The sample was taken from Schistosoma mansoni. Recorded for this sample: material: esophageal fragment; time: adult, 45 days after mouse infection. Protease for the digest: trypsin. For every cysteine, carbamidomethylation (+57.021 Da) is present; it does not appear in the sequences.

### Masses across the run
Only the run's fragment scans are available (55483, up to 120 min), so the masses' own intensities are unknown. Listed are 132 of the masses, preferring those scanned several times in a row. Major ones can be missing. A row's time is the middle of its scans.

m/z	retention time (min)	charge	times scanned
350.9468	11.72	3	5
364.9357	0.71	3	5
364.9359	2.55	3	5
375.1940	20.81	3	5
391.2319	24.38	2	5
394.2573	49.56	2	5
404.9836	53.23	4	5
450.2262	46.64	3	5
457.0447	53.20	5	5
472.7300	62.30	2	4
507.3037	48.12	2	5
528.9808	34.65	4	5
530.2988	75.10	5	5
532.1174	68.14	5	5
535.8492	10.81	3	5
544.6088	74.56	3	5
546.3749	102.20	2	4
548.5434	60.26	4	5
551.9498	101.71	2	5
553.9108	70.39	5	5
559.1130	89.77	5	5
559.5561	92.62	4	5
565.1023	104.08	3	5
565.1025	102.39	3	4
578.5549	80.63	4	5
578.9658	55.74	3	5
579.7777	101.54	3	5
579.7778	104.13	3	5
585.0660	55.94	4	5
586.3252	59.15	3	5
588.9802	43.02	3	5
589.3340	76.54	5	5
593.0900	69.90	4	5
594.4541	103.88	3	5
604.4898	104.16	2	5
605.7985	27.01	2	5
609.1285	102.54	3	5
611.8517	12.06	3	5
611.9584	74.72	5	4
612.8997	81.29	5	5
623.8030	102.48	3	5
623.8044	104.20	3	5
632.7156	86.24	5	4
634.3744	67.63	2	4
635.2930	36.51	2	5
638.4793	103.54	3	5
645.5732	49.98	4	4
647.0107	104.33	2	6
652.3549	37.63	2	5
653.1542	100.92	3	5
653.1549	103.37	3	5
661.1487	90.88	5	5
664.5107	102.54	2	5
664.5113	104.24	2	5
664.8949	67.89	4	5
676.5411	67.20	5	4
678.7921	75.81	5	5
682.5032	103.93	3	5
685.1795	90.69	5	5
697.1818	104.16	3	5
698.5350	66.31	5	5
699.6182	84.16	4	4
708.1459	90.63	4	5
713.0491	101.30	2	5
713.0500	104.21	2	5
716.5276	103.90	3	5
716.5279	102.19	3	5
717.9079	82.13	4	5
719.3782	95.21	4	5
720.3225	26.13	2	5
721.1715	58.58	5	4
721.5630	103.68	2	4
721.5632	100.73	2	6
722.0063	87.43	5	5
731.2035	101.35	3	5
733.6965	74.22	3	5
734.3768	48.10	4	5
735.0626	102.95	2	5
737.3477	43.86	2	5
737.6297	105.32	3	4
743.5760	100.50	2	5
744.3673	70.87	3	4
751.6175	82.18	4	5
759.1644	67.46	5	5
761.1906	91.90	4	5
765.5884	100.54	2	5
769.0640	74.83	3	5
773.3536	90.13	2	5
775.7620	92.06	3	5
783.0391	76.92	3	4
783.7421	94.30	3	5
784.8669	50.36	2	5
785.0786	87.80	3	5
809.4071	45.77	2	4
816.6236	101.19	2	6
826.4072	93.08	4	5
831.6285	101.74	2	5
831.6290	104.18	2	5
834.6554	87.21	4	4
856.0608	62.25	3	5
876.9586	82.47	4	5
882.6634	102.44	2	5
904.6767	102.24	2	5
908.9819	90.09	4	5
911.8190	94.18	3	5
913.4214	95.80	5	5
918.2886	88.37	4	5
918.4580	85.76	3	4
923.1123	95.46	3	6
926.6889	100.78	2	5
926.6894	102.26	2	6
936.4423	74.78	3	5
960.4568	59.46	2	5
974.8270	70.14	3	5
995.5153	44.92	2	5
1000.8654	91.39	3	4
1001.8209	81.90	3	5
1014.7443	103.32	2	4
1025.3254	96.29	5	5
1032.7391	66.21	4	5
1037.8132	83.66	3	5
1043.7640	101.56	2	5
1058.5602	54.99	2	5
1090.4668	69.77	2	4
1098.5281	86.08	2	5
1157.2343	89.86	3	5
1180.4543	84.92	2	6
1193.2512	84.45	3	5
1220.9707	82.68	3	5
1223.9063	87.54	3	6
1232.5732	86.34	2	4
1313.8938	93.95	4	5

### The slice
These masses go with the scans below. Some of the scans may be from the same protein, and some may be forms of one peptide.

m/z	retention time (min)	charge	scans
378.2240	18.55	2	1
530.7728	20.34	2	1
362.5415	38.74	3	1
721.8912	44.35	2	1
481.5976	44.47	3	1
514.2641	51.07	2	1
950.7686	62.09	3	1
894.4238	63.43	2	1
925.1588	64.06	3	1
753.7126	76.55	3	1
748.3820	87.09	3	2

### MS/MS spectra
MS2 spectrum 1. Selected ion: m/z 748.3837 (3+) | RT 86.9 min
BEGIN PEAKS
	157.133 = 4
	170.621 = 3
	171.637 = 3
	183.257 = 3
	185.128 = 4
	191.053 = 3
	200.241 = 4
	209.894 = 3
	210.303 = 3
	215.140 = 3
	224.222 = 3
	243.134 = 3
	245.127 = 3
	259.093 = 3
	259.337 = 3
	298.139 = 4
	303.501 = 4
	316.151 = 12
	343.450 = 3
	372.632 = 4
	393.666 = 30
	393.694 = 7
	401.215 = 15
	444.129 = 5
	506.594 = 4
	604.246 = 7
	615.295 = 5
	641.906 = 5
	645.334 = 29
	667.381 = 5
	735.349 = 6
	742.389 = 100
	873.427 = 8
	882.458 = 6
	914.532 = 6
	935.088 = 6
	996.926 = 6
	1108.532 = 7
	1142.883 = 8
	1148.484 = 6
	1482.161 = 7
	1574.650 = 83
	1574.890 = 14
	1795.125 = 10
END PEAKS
ID: IATDDVLATVLEEMPPFPER, highly likely
Peak assignments: 157.133 is a2 | 185.128 is b2 | 401.215 is y3 | 615.295 is b6 | 645.334 is y5 | 742.389 is y6 | 873.427 is y7 | 882.458 is b9-H2O

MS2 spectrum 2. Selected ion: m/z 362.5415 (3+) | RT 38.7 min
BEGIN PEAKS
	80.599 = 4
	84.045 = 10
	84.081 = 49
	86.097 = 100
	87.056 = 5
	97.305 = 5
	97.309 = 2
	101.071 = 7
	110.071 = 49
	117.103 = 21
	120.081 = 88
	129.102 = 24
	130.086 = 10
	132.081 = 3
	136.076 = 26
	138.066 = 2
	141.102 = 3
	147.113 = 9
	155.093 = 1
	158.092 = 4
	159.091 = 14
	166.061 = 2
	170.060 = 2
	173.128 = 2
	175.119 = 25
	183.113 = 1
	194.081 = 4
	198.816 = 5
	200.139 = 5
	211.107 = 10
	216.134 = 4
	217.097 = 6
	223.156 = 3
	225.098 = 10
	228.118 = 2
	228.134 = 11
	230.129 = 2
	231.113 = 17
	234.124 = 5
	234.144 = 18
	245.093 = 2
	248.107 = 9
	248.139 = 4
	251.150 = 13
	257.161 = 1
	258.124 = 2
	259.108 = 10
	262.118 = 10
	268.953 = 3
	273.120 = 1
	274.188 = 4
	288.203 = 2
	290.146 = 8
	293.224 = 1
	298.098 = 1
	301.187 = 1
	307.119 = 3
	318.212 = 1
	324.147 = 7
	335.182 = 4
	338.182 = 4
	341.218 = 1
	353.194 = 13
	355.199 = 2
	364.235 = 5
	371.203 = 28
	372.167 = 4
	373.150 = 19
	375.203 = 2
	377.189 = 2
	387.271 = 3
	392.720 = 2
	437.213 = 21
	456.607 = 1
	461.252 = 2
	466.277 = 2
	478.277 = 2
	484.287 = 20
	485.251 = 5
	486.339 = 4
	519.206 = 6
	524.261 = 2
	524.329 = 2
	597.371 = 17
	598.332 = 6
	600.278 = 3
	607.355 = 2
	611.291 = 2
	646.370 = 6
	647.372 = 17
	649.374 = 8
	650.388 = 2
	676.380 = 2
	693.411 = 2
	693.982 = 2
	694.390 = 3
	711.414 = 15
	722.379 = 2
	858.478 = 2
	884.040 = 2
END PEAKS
ID: VQFNLLHSK, almost certain
Peak assignments: 84.045 is Q-NH3 immonium | 84.081 is K-NH3 immonium | 86.097 is L/I immonium | 87.056 is N immonium | 101.071 is Q immonium | 110.071 is H immonium | 120.081 is F immonium | 129.102 is y1-H2O | 130.086 is y1-NH3 | 147.113 is y1 | 200.139 is a2 | 211.107 is b2-NH3 | 216.134 is y2-H2O | 223.156 is internal-LH-CO | 225.098 is internal-HS | 228.134 is b2 | 234.124 is internal-FN-CO | 234.144 is y2 | 251.150 is internal-LH | 262.118 is internal-FN | 338.182 is internal-LHS | 341.218 is internal-NLL | 353.194 is y3-H2O | 364.235 is internal-LLH | 371.203 is y3 | 375.203 is b3 | 461.252 is b8-H2O^2+ | 466.277 is y4-H2O | 478.277 is internal-NLLH | 484.287 is y4 | 597.371 is y5 | 694.390 is y6-NH3 | 711.414 is y6 | 858.478 is y7

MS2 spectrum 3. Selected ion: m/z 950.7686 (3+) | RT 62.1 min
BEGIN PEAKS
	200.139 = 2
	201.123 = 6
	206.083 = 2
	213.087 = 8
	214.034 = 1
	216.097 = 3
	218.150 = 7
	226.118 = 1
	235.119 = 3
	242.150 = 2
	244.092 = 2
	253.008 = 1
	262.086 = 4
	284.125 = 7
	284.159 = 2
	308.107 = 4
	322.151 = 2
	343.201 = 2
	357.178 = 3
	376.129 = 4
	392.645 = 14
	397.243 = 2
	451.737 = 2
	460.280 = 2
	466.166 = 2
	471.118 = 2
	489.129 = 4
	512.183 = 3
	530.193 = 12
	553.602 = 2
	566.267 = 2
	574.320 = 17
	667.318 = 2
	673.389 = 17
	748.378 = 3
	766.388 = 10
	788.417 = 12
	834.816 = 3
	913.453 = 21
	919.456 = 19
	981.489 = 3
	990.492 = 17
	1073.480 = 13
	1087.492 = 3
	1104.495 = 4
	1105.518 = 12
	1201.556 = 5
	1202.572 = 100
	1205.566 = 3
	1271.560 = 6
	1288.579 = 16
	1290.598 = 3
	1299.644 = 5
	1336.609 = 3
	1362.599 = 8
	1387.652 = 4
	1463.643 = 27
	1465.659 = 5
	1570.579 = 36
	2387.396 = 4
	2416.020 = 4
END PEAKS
ID: SPHPFTVFCSQVTCPDAMDVNELAK, almost certain
Peak assignments: 200.139 is y2-H2O | 201.123 is y2-NH3 | 213.087 is internal-PD | 216.097 is internal-SQ | 218.150 is y2 | 235.119 is internal-PH | 244.092 is internal-NE | 262.086 is internal-TC | 284.125 is internal-PDA | 308.107 is internal-FC | 322.151 is b3 | 357.178 is internal-NEL | 376.129 is internal-CSQ | 460.280 is y4 | 530.193 is internal-PDAMD | 566.267 is b5 | 574.320 is y5 | 667.318 is b6 | 673.389 is y6 | 748.378 is b7-H2O | 766.388 is b7 | 788.417 is y7 | 913.453 is b8 | 919.456 is y8 | 990.492 is y9 | 1073.480 is b9 | 1105.518 is y10 | 1202.572 is y11 | 1271.560 is b11-NH3 | 1288.579 is b11 | 1362.599 is y12 | 1387.652 is b12 | 1463.643 is y13

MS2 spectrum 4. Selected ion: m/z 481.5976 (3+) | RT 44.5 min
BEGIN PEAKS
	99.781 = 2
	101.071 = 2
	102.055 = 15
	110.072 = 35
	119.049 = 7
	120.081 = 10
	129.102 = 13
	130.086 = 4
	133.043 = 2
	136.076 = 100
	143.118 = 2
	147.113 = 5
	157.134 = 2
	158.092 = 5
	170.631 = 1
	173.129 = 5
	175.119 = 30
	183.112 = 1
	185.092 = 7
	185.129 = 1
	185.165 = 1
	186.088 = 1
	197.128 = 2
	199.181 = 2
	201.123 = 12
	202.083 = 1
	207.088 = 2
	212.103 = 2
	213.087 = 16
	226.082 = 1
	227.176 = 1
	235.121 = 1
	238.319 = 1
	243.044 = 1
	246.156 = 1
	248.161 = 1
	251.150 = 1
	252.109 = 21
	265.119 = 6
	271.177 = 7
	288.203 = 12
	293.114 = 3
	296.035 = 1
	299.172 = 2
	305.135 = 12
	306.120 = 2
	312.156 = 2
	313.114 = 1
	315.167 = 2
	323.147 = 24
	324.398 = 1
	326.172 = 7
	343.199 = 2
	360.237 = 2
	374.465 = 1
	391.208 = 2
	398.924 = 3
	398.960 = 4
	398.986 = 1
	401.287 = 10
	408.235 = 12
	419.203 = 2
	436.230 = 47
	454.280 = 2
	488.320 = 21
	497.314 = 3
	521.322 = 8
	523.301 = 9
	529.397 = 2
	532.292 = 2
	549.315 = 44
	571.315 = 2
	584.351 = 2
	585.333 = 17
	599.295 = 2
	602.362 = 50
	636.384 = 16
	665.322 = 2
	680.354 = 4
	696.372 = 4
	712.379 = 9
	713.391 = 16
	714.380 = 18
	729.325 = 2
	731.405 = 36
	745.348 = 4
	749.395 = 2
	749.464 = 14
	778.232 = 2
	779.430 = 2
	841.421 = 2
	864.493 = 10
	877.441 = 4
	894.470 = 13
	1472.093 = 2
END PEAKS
ID: HNAILYENSLIR, almost certain
Peak assignments: 102.055 is E immonium | 110.072 is H immonium | 136.076 is Y immonium | 157.134 is internal-AI-CO | 158.092 is y1-NH3 | 173.129 is internal-SL-CO | 175.119 is y1 | 183.112 is internal-SL-H2O | 185.129 is internal-AI | 186.088 is internal-NA | 199.181 is internal-IL-CO | 201.123 is internal-SL | 202.083 is internal-NS | 227.176 is internal-IL | 252.109 is b2 | 265.119 is internal-YE-CO | 271.177 is y2-NH3 | 288.203 is y2 | 293.114 is internal-YE | 299.172 is internal-NAI | 305.135 is b3-H2O | 306.120 is b3-NH3 | 315.167 is internal-NSL | 323.147 is b3 | 401.287 is y3 | 408.235 is a4 | 419.203 is b4-NH3 | 436.230 is b4 | 488.320 is y4 | 521.322 is a5 | 532.292 is b5-NH3 | 549.315 is b5 | 584.351 is y5-H2O | 585.333 is y5-NH3 | 602.362 is y5 | 712.379 is b6 | 713.391 is y6-H2O | 714.380 is y6-NH3 | 731.405 is y6 | 841.421 is b7 | 877.441 is y7-NH3 | 894.470 is y7

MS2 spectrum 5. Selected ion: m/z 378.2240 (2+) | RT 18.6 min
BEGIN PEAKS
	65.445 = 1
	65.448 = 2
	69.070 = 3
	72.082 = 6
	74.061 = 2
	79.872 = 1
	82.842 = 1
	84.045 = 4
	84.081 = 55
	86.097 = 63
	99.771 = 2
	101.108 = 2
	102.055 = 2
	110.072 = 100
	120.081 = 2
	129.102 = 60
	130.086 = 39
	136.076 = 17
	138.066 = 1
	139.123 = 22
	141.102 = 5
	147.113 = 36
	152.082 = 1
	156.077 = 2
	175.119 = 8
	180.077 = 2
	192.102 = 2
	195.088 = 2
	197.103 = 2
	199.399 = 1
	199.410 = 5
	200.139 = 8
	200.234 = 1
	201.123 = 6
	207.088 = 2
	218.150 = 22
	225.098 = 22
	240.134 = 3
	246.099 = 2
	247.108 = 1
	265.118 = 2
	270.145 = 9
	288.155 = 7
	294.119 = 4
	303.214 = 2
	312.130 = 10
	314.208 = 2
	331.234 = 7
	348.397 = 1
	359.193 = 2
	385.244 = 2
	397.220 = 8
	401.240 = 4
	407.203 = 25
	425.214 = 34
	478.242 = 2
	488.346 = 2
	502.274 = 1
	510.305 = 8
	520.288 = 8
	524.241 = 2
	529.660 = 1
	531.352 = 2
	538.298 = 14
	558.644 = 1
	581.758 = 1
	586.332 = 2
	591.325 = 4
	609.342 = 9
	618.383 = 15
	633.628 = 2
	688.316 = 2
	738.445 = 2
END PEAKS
ID: HSSILAK, almost certain
Peak assignments: 84.081 is K-NH3 immonium | 86.097 is L/I immonium | 101.108 is K immonium | 110.072 is H immonium | 129.102 is y1-H2O | 130.086 is y1-NH3 | 147.113 is y1 | 197.103 is a2 | 200.139 is y2-H2O | 201.123 is y2-NH3 | 207.088 is b2-H2O | 218.150 is y2 | 225.098 is b2 | 270.145 is internal-SSI-H2O | 288.155 is internal-SSI | 294.119 is b3-H2O | 312.130 is b3 | 314.208 is y3-NH3 | 331.234 is y3 | 385.244 is internal-SILA | 397.220 is a4 | 401.240 is internal-SSIL | 407.203 is b4-H2O | 425.214 is b4 | 510.305 is a5 | 520.288 is b5-H2O | 531.352 is y5 | 538.298 is b5 | 591.325 is b6-H2O | 609.342 is b6 | 618.383 is y6

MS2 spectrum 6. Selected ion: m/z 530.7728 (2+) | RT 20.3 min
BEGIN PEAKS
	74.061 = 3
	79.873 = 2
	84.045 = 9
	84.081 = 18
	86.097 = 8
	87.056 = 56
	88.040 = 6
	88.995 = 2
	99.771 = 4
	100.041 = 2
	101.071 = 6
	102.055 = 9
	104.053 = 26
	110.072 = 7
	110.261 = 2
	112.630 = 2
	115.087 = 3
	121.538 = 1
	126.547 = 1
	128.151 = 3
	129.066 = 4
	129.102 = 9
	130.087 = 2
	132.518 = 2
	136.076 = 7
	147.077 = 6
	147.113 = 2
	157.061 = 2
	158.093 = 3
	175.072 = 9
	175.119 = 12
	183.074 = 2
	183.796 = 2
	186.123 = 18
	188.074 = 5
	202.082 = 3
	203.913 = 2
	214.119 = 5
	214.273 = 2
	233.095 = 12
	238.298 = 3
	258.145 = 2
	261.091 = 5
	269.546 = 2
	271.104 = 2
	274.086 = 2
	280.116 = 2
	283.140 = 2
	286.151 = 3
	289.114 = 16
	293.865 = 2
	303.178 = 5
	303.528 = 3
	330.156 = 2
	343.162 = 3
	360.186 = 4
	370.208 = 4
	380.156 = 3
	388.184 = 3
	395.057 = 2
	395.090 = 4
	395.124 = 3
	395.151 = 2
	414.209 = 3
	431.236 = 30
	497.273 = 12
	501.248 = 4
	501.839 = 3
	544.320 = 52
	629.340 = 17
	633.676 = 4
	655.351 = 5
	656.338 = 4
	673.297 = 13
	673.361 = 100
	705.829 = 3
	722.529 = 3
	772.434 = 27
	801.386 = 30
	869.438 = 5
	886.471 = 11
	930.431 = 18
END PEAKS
ID: SSNVEIQQR, almost certain
Peak assignments: 84.045 is E-H2O immonium | 86.097 is L/I immonium | 87.056 is N immonium | 101.071 is Q immonium | 102.055 is E immonium | 147.077 is a2 | 157.061 is b2-H2O | 158.093 is y1-NH3 | 175.072 is b2 | 175.119 is y1 | 186.123 is internal-NV-CO | 202.082 is internal-SN | 214.119 is internal-NV | 271.104 is b3-H2O | 286.151 is y2-NH3 | 289.114 is b3 | 303.178 is y2 | 343.162 is internal-NVE | 360.186 is a4 | 370.208 is internal-IQQ | 388.184 is b4 | 414.209 is y3-NH3 | 431.236 is y3 | 544.320 is y4 | 655.351 is y5-H2O | 656.338 is y5-NH3 | 673.361 is y5 | 772.434 is y6 | 886.471 is y7

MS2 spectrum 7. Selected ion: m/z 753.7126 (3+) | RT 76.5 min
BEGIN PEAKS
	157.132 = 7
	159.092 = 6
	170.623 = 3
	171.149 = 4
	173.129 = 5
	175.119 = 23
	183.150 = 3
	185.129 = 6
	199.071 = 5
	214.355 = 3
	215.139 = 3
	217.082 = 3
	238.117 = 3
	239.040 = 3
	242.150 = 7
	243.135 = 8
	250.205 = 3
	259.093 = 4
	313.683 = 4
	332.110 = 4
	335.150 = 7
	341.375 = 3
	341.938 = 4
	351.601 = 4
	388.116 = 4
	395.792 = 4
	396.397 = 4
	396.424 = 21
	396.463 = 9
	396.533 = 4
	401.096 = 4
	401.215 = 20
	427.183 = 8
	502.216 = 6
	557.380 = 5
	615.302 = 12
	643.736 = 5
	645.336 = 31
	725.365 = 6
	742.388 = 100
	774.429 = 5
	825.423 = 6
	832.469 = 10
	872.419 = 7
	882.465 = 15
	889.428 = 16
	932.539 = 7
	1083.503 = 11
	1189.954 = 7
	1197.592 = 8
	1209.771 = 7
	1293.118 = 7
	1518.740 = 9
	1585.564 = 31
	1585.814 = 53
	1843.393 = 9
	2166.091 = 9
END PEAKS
Relative to scan 1, this peptide measures about 15.99 Da heavier. The peaks in common include scan 1's b2, b6, y3, y5 and y6. Shifted by that mass: scan 1's y7 to 889.428.
ID: IATDDVLATVLEEM[Oxidation]PPFPER, highly likely
Peak assignments: 157.132 is a2 | 175.119 is y1 | 185.129 is b2 | 199.071 is internal-TD-H2O | 215.139 is internal-LE-CO | 217.082 is internal-TD | 243.135 is internal-LE | 259.093 is internal-EE | 332.110 is internal-TDD | 401.215 is y3 | 615.302 is b6 | 645.336 is y5 | 725.365 is y6-NH3 | 742.388 is y6 | 825.423 is y7-CH4SO | 882.465 is b9-H2O | 889.428 is y7

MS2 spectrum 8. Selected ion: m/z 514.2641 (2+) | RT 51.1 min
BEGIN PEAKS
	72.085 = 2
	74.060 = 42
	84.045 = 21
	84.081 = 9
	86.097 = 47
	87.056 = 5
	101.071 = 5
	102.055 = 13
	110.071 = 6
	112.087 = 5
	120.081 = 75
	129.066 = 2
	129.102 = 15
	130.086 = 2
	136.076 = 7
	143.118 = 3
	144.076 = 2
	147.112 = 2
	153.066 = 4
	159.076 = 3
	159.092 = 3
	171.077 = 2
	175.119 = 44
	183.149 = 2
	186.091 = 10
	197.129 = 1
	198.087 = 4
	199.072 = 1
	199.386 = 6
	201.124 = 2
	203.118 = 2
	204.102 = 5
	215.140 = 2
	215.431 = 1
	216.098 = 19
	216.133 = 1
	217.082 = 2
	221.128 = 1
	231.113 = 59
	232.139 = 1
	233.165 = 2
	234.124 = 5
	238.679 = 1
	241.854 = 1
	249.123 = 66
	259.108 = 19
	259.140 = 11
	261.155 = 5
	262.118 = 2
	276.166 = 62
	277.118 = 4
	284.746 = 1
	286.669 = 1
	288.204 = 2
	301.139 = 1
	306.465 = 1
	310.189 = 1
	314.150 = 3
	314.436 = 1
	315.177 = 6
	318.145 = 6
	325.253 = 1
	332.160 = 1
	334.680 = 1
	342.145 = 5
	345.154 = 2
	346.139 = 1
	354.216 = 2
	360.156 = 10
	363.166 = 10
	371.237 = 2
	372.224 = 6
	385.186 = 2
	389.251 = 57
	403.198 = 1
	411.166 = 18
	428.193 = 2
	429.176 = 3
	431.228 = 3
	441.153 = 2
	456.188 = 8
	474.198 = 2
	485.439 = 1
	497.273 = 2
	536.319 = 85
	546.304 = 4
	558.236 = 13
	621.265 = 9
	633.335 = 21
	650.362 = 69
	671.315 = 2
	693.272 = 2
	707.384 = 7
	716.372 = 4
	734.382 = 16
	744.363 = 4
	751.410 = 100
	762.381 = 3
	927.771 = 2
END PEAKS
ID: EFTNFLTR, almost certain
Peak assignments: 74.060 is T immonium | 84.045 is E-H2O immonium | 86.097 is L/I immonium | 87.056 is N immonium | 102.055 is a1 | 112.087 is R-NH3 immonium | 120.081 is F immonium | 175.119 is y1 | 197.129 is internal-LT-H2O | 198.087 is internal-TN-H2O | 215.140 is internal-LT | 216.098 is internal-TN | 234.124 is internal-NF-CO | 249.123 is a2 | 259.108 is b2-H2O | 259.140 is y2-NH3 | 262.118 is internal-NF | 276.166 is y2 | 277.118 is b2 | 345.154 is internal-FTN-H2O | 360.156 is b3-H2O | 363.166 is internal-FTN | 371.237 is y3-H2O | 372.224 is y3-NH3 | 389.251 is y3 | 474.198 is b4-H2O | 536.319 is y4 | 621.265 is b5-H2O | 633.335 is y5-NH3 | 650.362 is y5 | 734.382 is y6-NH3 | 751.410 is y6

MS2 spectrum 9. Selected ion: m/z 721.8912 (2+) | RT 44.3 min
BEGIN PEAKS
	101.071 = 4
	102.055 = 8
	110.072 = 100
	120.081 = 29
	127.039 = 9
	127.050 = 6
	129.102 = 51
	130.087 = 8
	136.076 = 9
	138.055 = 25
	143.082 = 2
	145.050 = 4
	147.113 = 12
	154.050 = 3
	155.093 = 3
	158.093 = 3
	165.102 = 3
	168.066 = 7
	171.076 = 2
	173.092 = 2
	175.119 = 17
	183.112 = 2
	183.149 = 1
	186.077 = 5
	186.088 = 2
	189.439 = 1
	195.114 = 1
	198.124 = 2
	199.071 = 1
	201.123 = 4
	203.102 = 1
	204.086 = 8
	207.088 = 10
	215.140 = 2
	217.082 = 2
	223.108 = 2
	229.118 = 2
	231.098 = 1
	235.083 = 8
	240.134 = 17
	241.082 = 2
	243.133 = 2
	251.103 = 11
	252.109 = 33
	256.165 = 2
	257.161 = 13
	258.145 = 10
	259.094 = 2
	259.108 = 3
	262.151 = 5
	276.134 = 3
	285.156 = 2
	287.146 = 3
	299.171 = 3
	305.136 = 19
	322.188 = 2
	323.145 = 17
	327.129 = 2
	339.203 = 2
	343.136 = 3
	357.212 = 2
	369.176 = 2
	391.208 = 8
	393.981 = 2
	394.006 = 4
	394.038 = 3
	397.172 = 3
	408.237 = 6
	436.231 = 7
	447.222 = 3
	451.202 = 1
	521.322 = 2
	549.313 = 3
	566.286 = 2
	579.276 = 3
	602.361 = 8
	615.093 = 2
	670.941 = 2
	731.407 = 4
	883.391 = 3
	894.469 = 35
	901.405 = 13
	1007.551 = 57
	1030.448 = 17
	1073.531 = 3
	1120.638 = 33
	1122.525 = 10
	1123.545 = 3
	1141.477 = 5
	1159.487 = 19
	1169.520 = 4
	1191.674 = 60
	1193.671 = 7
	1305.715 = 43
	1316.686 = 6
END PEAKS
The same neutral mass as scan 4, at another charge and at about the same time. Shared peaks include that scan's b2, b3, b4, b5, y1, y5, y6 and y7.
ID: HNAILYENSLIR, almost certain
Peak assignments: 102.055 is E immonium | 110.072 is H immonium | 136.076 is Y immonium | 158.093 is y1-NH3 | 175.119 is y1 | 183.112 is internal-SL-H2O | 186.088 is internal-NA | 201.123 is internal-SL | 235.083 is b2-NH3 | 252.109 is b2 | 299.171 is internal-NAI | 305.136 is b3-H2O | 323.145 is b3 | 408.237 is a4 | 436.231 is b4 | 521.322 is a5 | 549.313 is b5 | 602.361 is y5 | 731.407 is y6 | 894.469 is y7 | 1007.551 is y8 | 1120.638 is y9 | 1191.674 is y10 | 1305.715 is y11

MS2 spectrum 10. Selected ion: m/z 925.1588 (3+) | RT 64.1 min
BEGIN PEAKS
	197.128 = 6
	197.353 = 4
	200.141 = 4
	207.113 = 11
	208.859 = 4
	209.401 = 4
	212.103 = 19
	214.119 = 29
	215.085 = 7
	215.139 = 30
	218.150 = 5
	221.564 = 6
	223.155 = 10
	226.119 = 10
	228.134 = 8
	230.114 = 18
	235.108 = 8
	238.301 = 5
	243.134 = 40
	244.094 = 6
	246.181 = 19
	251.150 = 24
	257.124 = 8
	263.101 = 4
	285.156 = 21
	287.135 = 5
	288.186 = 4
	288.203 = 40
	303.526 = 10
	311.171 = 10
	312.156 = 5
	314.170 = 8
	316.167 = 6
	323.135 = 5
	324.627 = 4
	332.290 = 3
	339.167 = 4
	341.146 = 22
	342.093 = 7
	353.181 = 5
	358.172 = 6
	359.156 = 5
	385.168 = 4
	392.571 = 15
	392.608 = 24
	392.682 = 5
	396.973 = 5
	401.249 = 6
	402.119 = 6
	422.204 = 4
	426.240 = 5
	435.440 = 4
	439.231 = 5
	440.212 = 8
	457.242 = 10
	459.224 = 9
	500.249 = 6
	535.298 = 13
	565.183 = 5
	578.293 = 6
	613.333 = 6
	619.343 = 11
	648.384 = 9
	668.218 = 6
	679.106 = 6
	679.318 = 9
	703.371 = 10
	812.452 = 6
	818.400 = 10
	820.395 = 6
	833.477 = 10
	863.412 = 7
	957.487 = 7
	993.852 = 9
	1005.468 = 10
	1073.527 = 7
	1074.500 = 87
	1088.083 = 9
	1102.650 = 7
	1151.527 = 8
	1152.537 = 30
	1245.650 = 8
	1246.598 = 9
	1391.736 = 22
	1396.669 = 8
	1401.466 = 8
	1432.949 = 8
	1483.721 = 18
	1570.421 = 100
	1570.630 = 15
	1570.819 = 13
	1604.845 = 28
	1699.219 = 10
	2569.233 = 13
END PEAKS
ID: IEAGTQVQQTLNVECLRPFTEIVK, highly likely
Peak assignments: 215.139 is a2 | 243.134 is b2 | 246.181 is y2 | 314.170 is b3 | 353.181 is b4-H2O | 833.477 is y7 | 1391.736 is y11 | 1604.845 is y13
Likely interfering peptide: NVAIHLPVDFVTADKFADDANTEIR [z=3] - 214.119 is b2 | 285.156 is b3 | 288.203 is y2 | 535.298 is b5 | 648.384 is b6 | 703.371 is y6 | 818.400 is y7 | 1151.527 is y10

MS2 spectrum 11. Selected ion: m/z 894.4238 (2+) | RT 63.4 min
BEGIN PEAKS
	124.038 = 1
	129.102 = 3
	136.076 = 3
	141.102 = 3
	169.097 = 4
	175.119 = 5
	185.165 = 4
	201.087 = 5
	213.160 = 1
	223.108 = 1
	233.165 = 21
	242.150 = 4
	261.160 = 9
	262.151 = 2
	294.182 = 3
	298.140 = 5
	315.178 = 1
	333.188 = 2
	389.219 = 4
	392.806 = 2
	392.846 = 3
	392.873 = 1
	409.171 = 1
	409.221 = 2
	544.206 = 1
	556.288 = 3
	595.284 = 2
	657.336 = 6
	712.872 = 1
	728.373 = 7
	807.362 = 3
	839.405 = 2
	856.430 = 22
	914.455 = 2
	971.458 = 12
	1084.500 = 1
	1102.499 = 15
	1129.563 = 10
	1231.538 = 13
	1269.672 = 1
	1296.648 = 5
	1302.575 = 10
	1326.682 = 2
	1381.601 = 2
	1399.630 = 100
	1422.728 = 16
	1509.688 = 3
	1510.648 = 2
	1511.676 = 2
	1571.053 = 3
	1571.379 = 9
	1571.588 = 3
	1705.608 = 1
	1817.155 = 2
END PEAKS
ID: FLQPAEMDQATFFSR, almost certain
Peak assignments: 141.102 is internal-PA-CO | 169.097 is internal-PA | 175.119 is y1 | 201.087 is internal-AE | 233.165 is a2 | 242.150 is internal-LQ | 261.160 is b2 | 262.151 is y2 | 298.140 is internal-PAE | 389.219 is b3 | 409.221 is y3 | 544.206 is internal-PAEMD | 556.288 is y4 | 657.336 is y5 | 728.373 is y6 | 839.405 is y7-NH3 | 856.430 is y7 | 971.458 is y8 | 1102.499 is y9 | 1231.538 is y10 | 1302.575 is y11 | 1399.630 is y12

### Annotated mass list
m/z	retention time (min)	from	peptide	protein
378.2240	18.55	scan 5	HSSILAK	AP-2 complex subunit alpha (A0A3Q0KHN0)
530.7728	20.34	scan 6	SSNVEIQQR	AP-2 complex subunit alpha (A0A3Q0KHN0)
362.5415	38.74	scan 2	VQFNLLHSK	AP-2 complex subunit alpha (A0A3Q0KHN0)
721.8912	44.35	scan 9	HNAILYENSLIR	AP-2 complex subunit alpha (A0A3Q0KHN0)
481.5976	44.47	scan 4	HNAILYENSLIR	AP-2 complex subunit alpha (A0A3Q0KHN0)
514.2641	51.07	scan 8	EFTNFLTR	AP-2 complex subunit alpha (A0A3Q0KHN0)
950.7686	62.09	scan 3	SPHPFTVFCSQVTCPDAMDVNELAK	AP-2 complex subunit alpha (A0A3Q0KHN0)
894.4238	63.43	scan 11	FLQPAEMDQATFFSR	AP-2 complex subunit alpha (A0A3Q0KHN0)
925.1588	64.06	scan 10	IEAGTQVQQTLNVECLRPFTEIVK	AP-2 complex subunit alpha (A0A3Q0KHN0)
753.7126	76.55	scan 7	IATDDVLATVLEEM[Oxidation]PPFPER	AP-2 complex subunit alpha (A0A3Q0KHN0)
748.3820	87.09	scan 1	IATDDVLATVLEEMPPFPER	AP-2 complex subunit alpha (A0A3Q0KHN0)

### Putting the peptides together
- Scans 1, 2, 3, 4, 5, 6, 7, 8, 9, 10 and 11: 9 peptides of AP-2 complex subunit alpha (A0A3Q0KHN0). These scans cover residues 520-528, 570-578, 588-614, 710-729, 751-775, 788-811 and 836-850 of its 949 residues.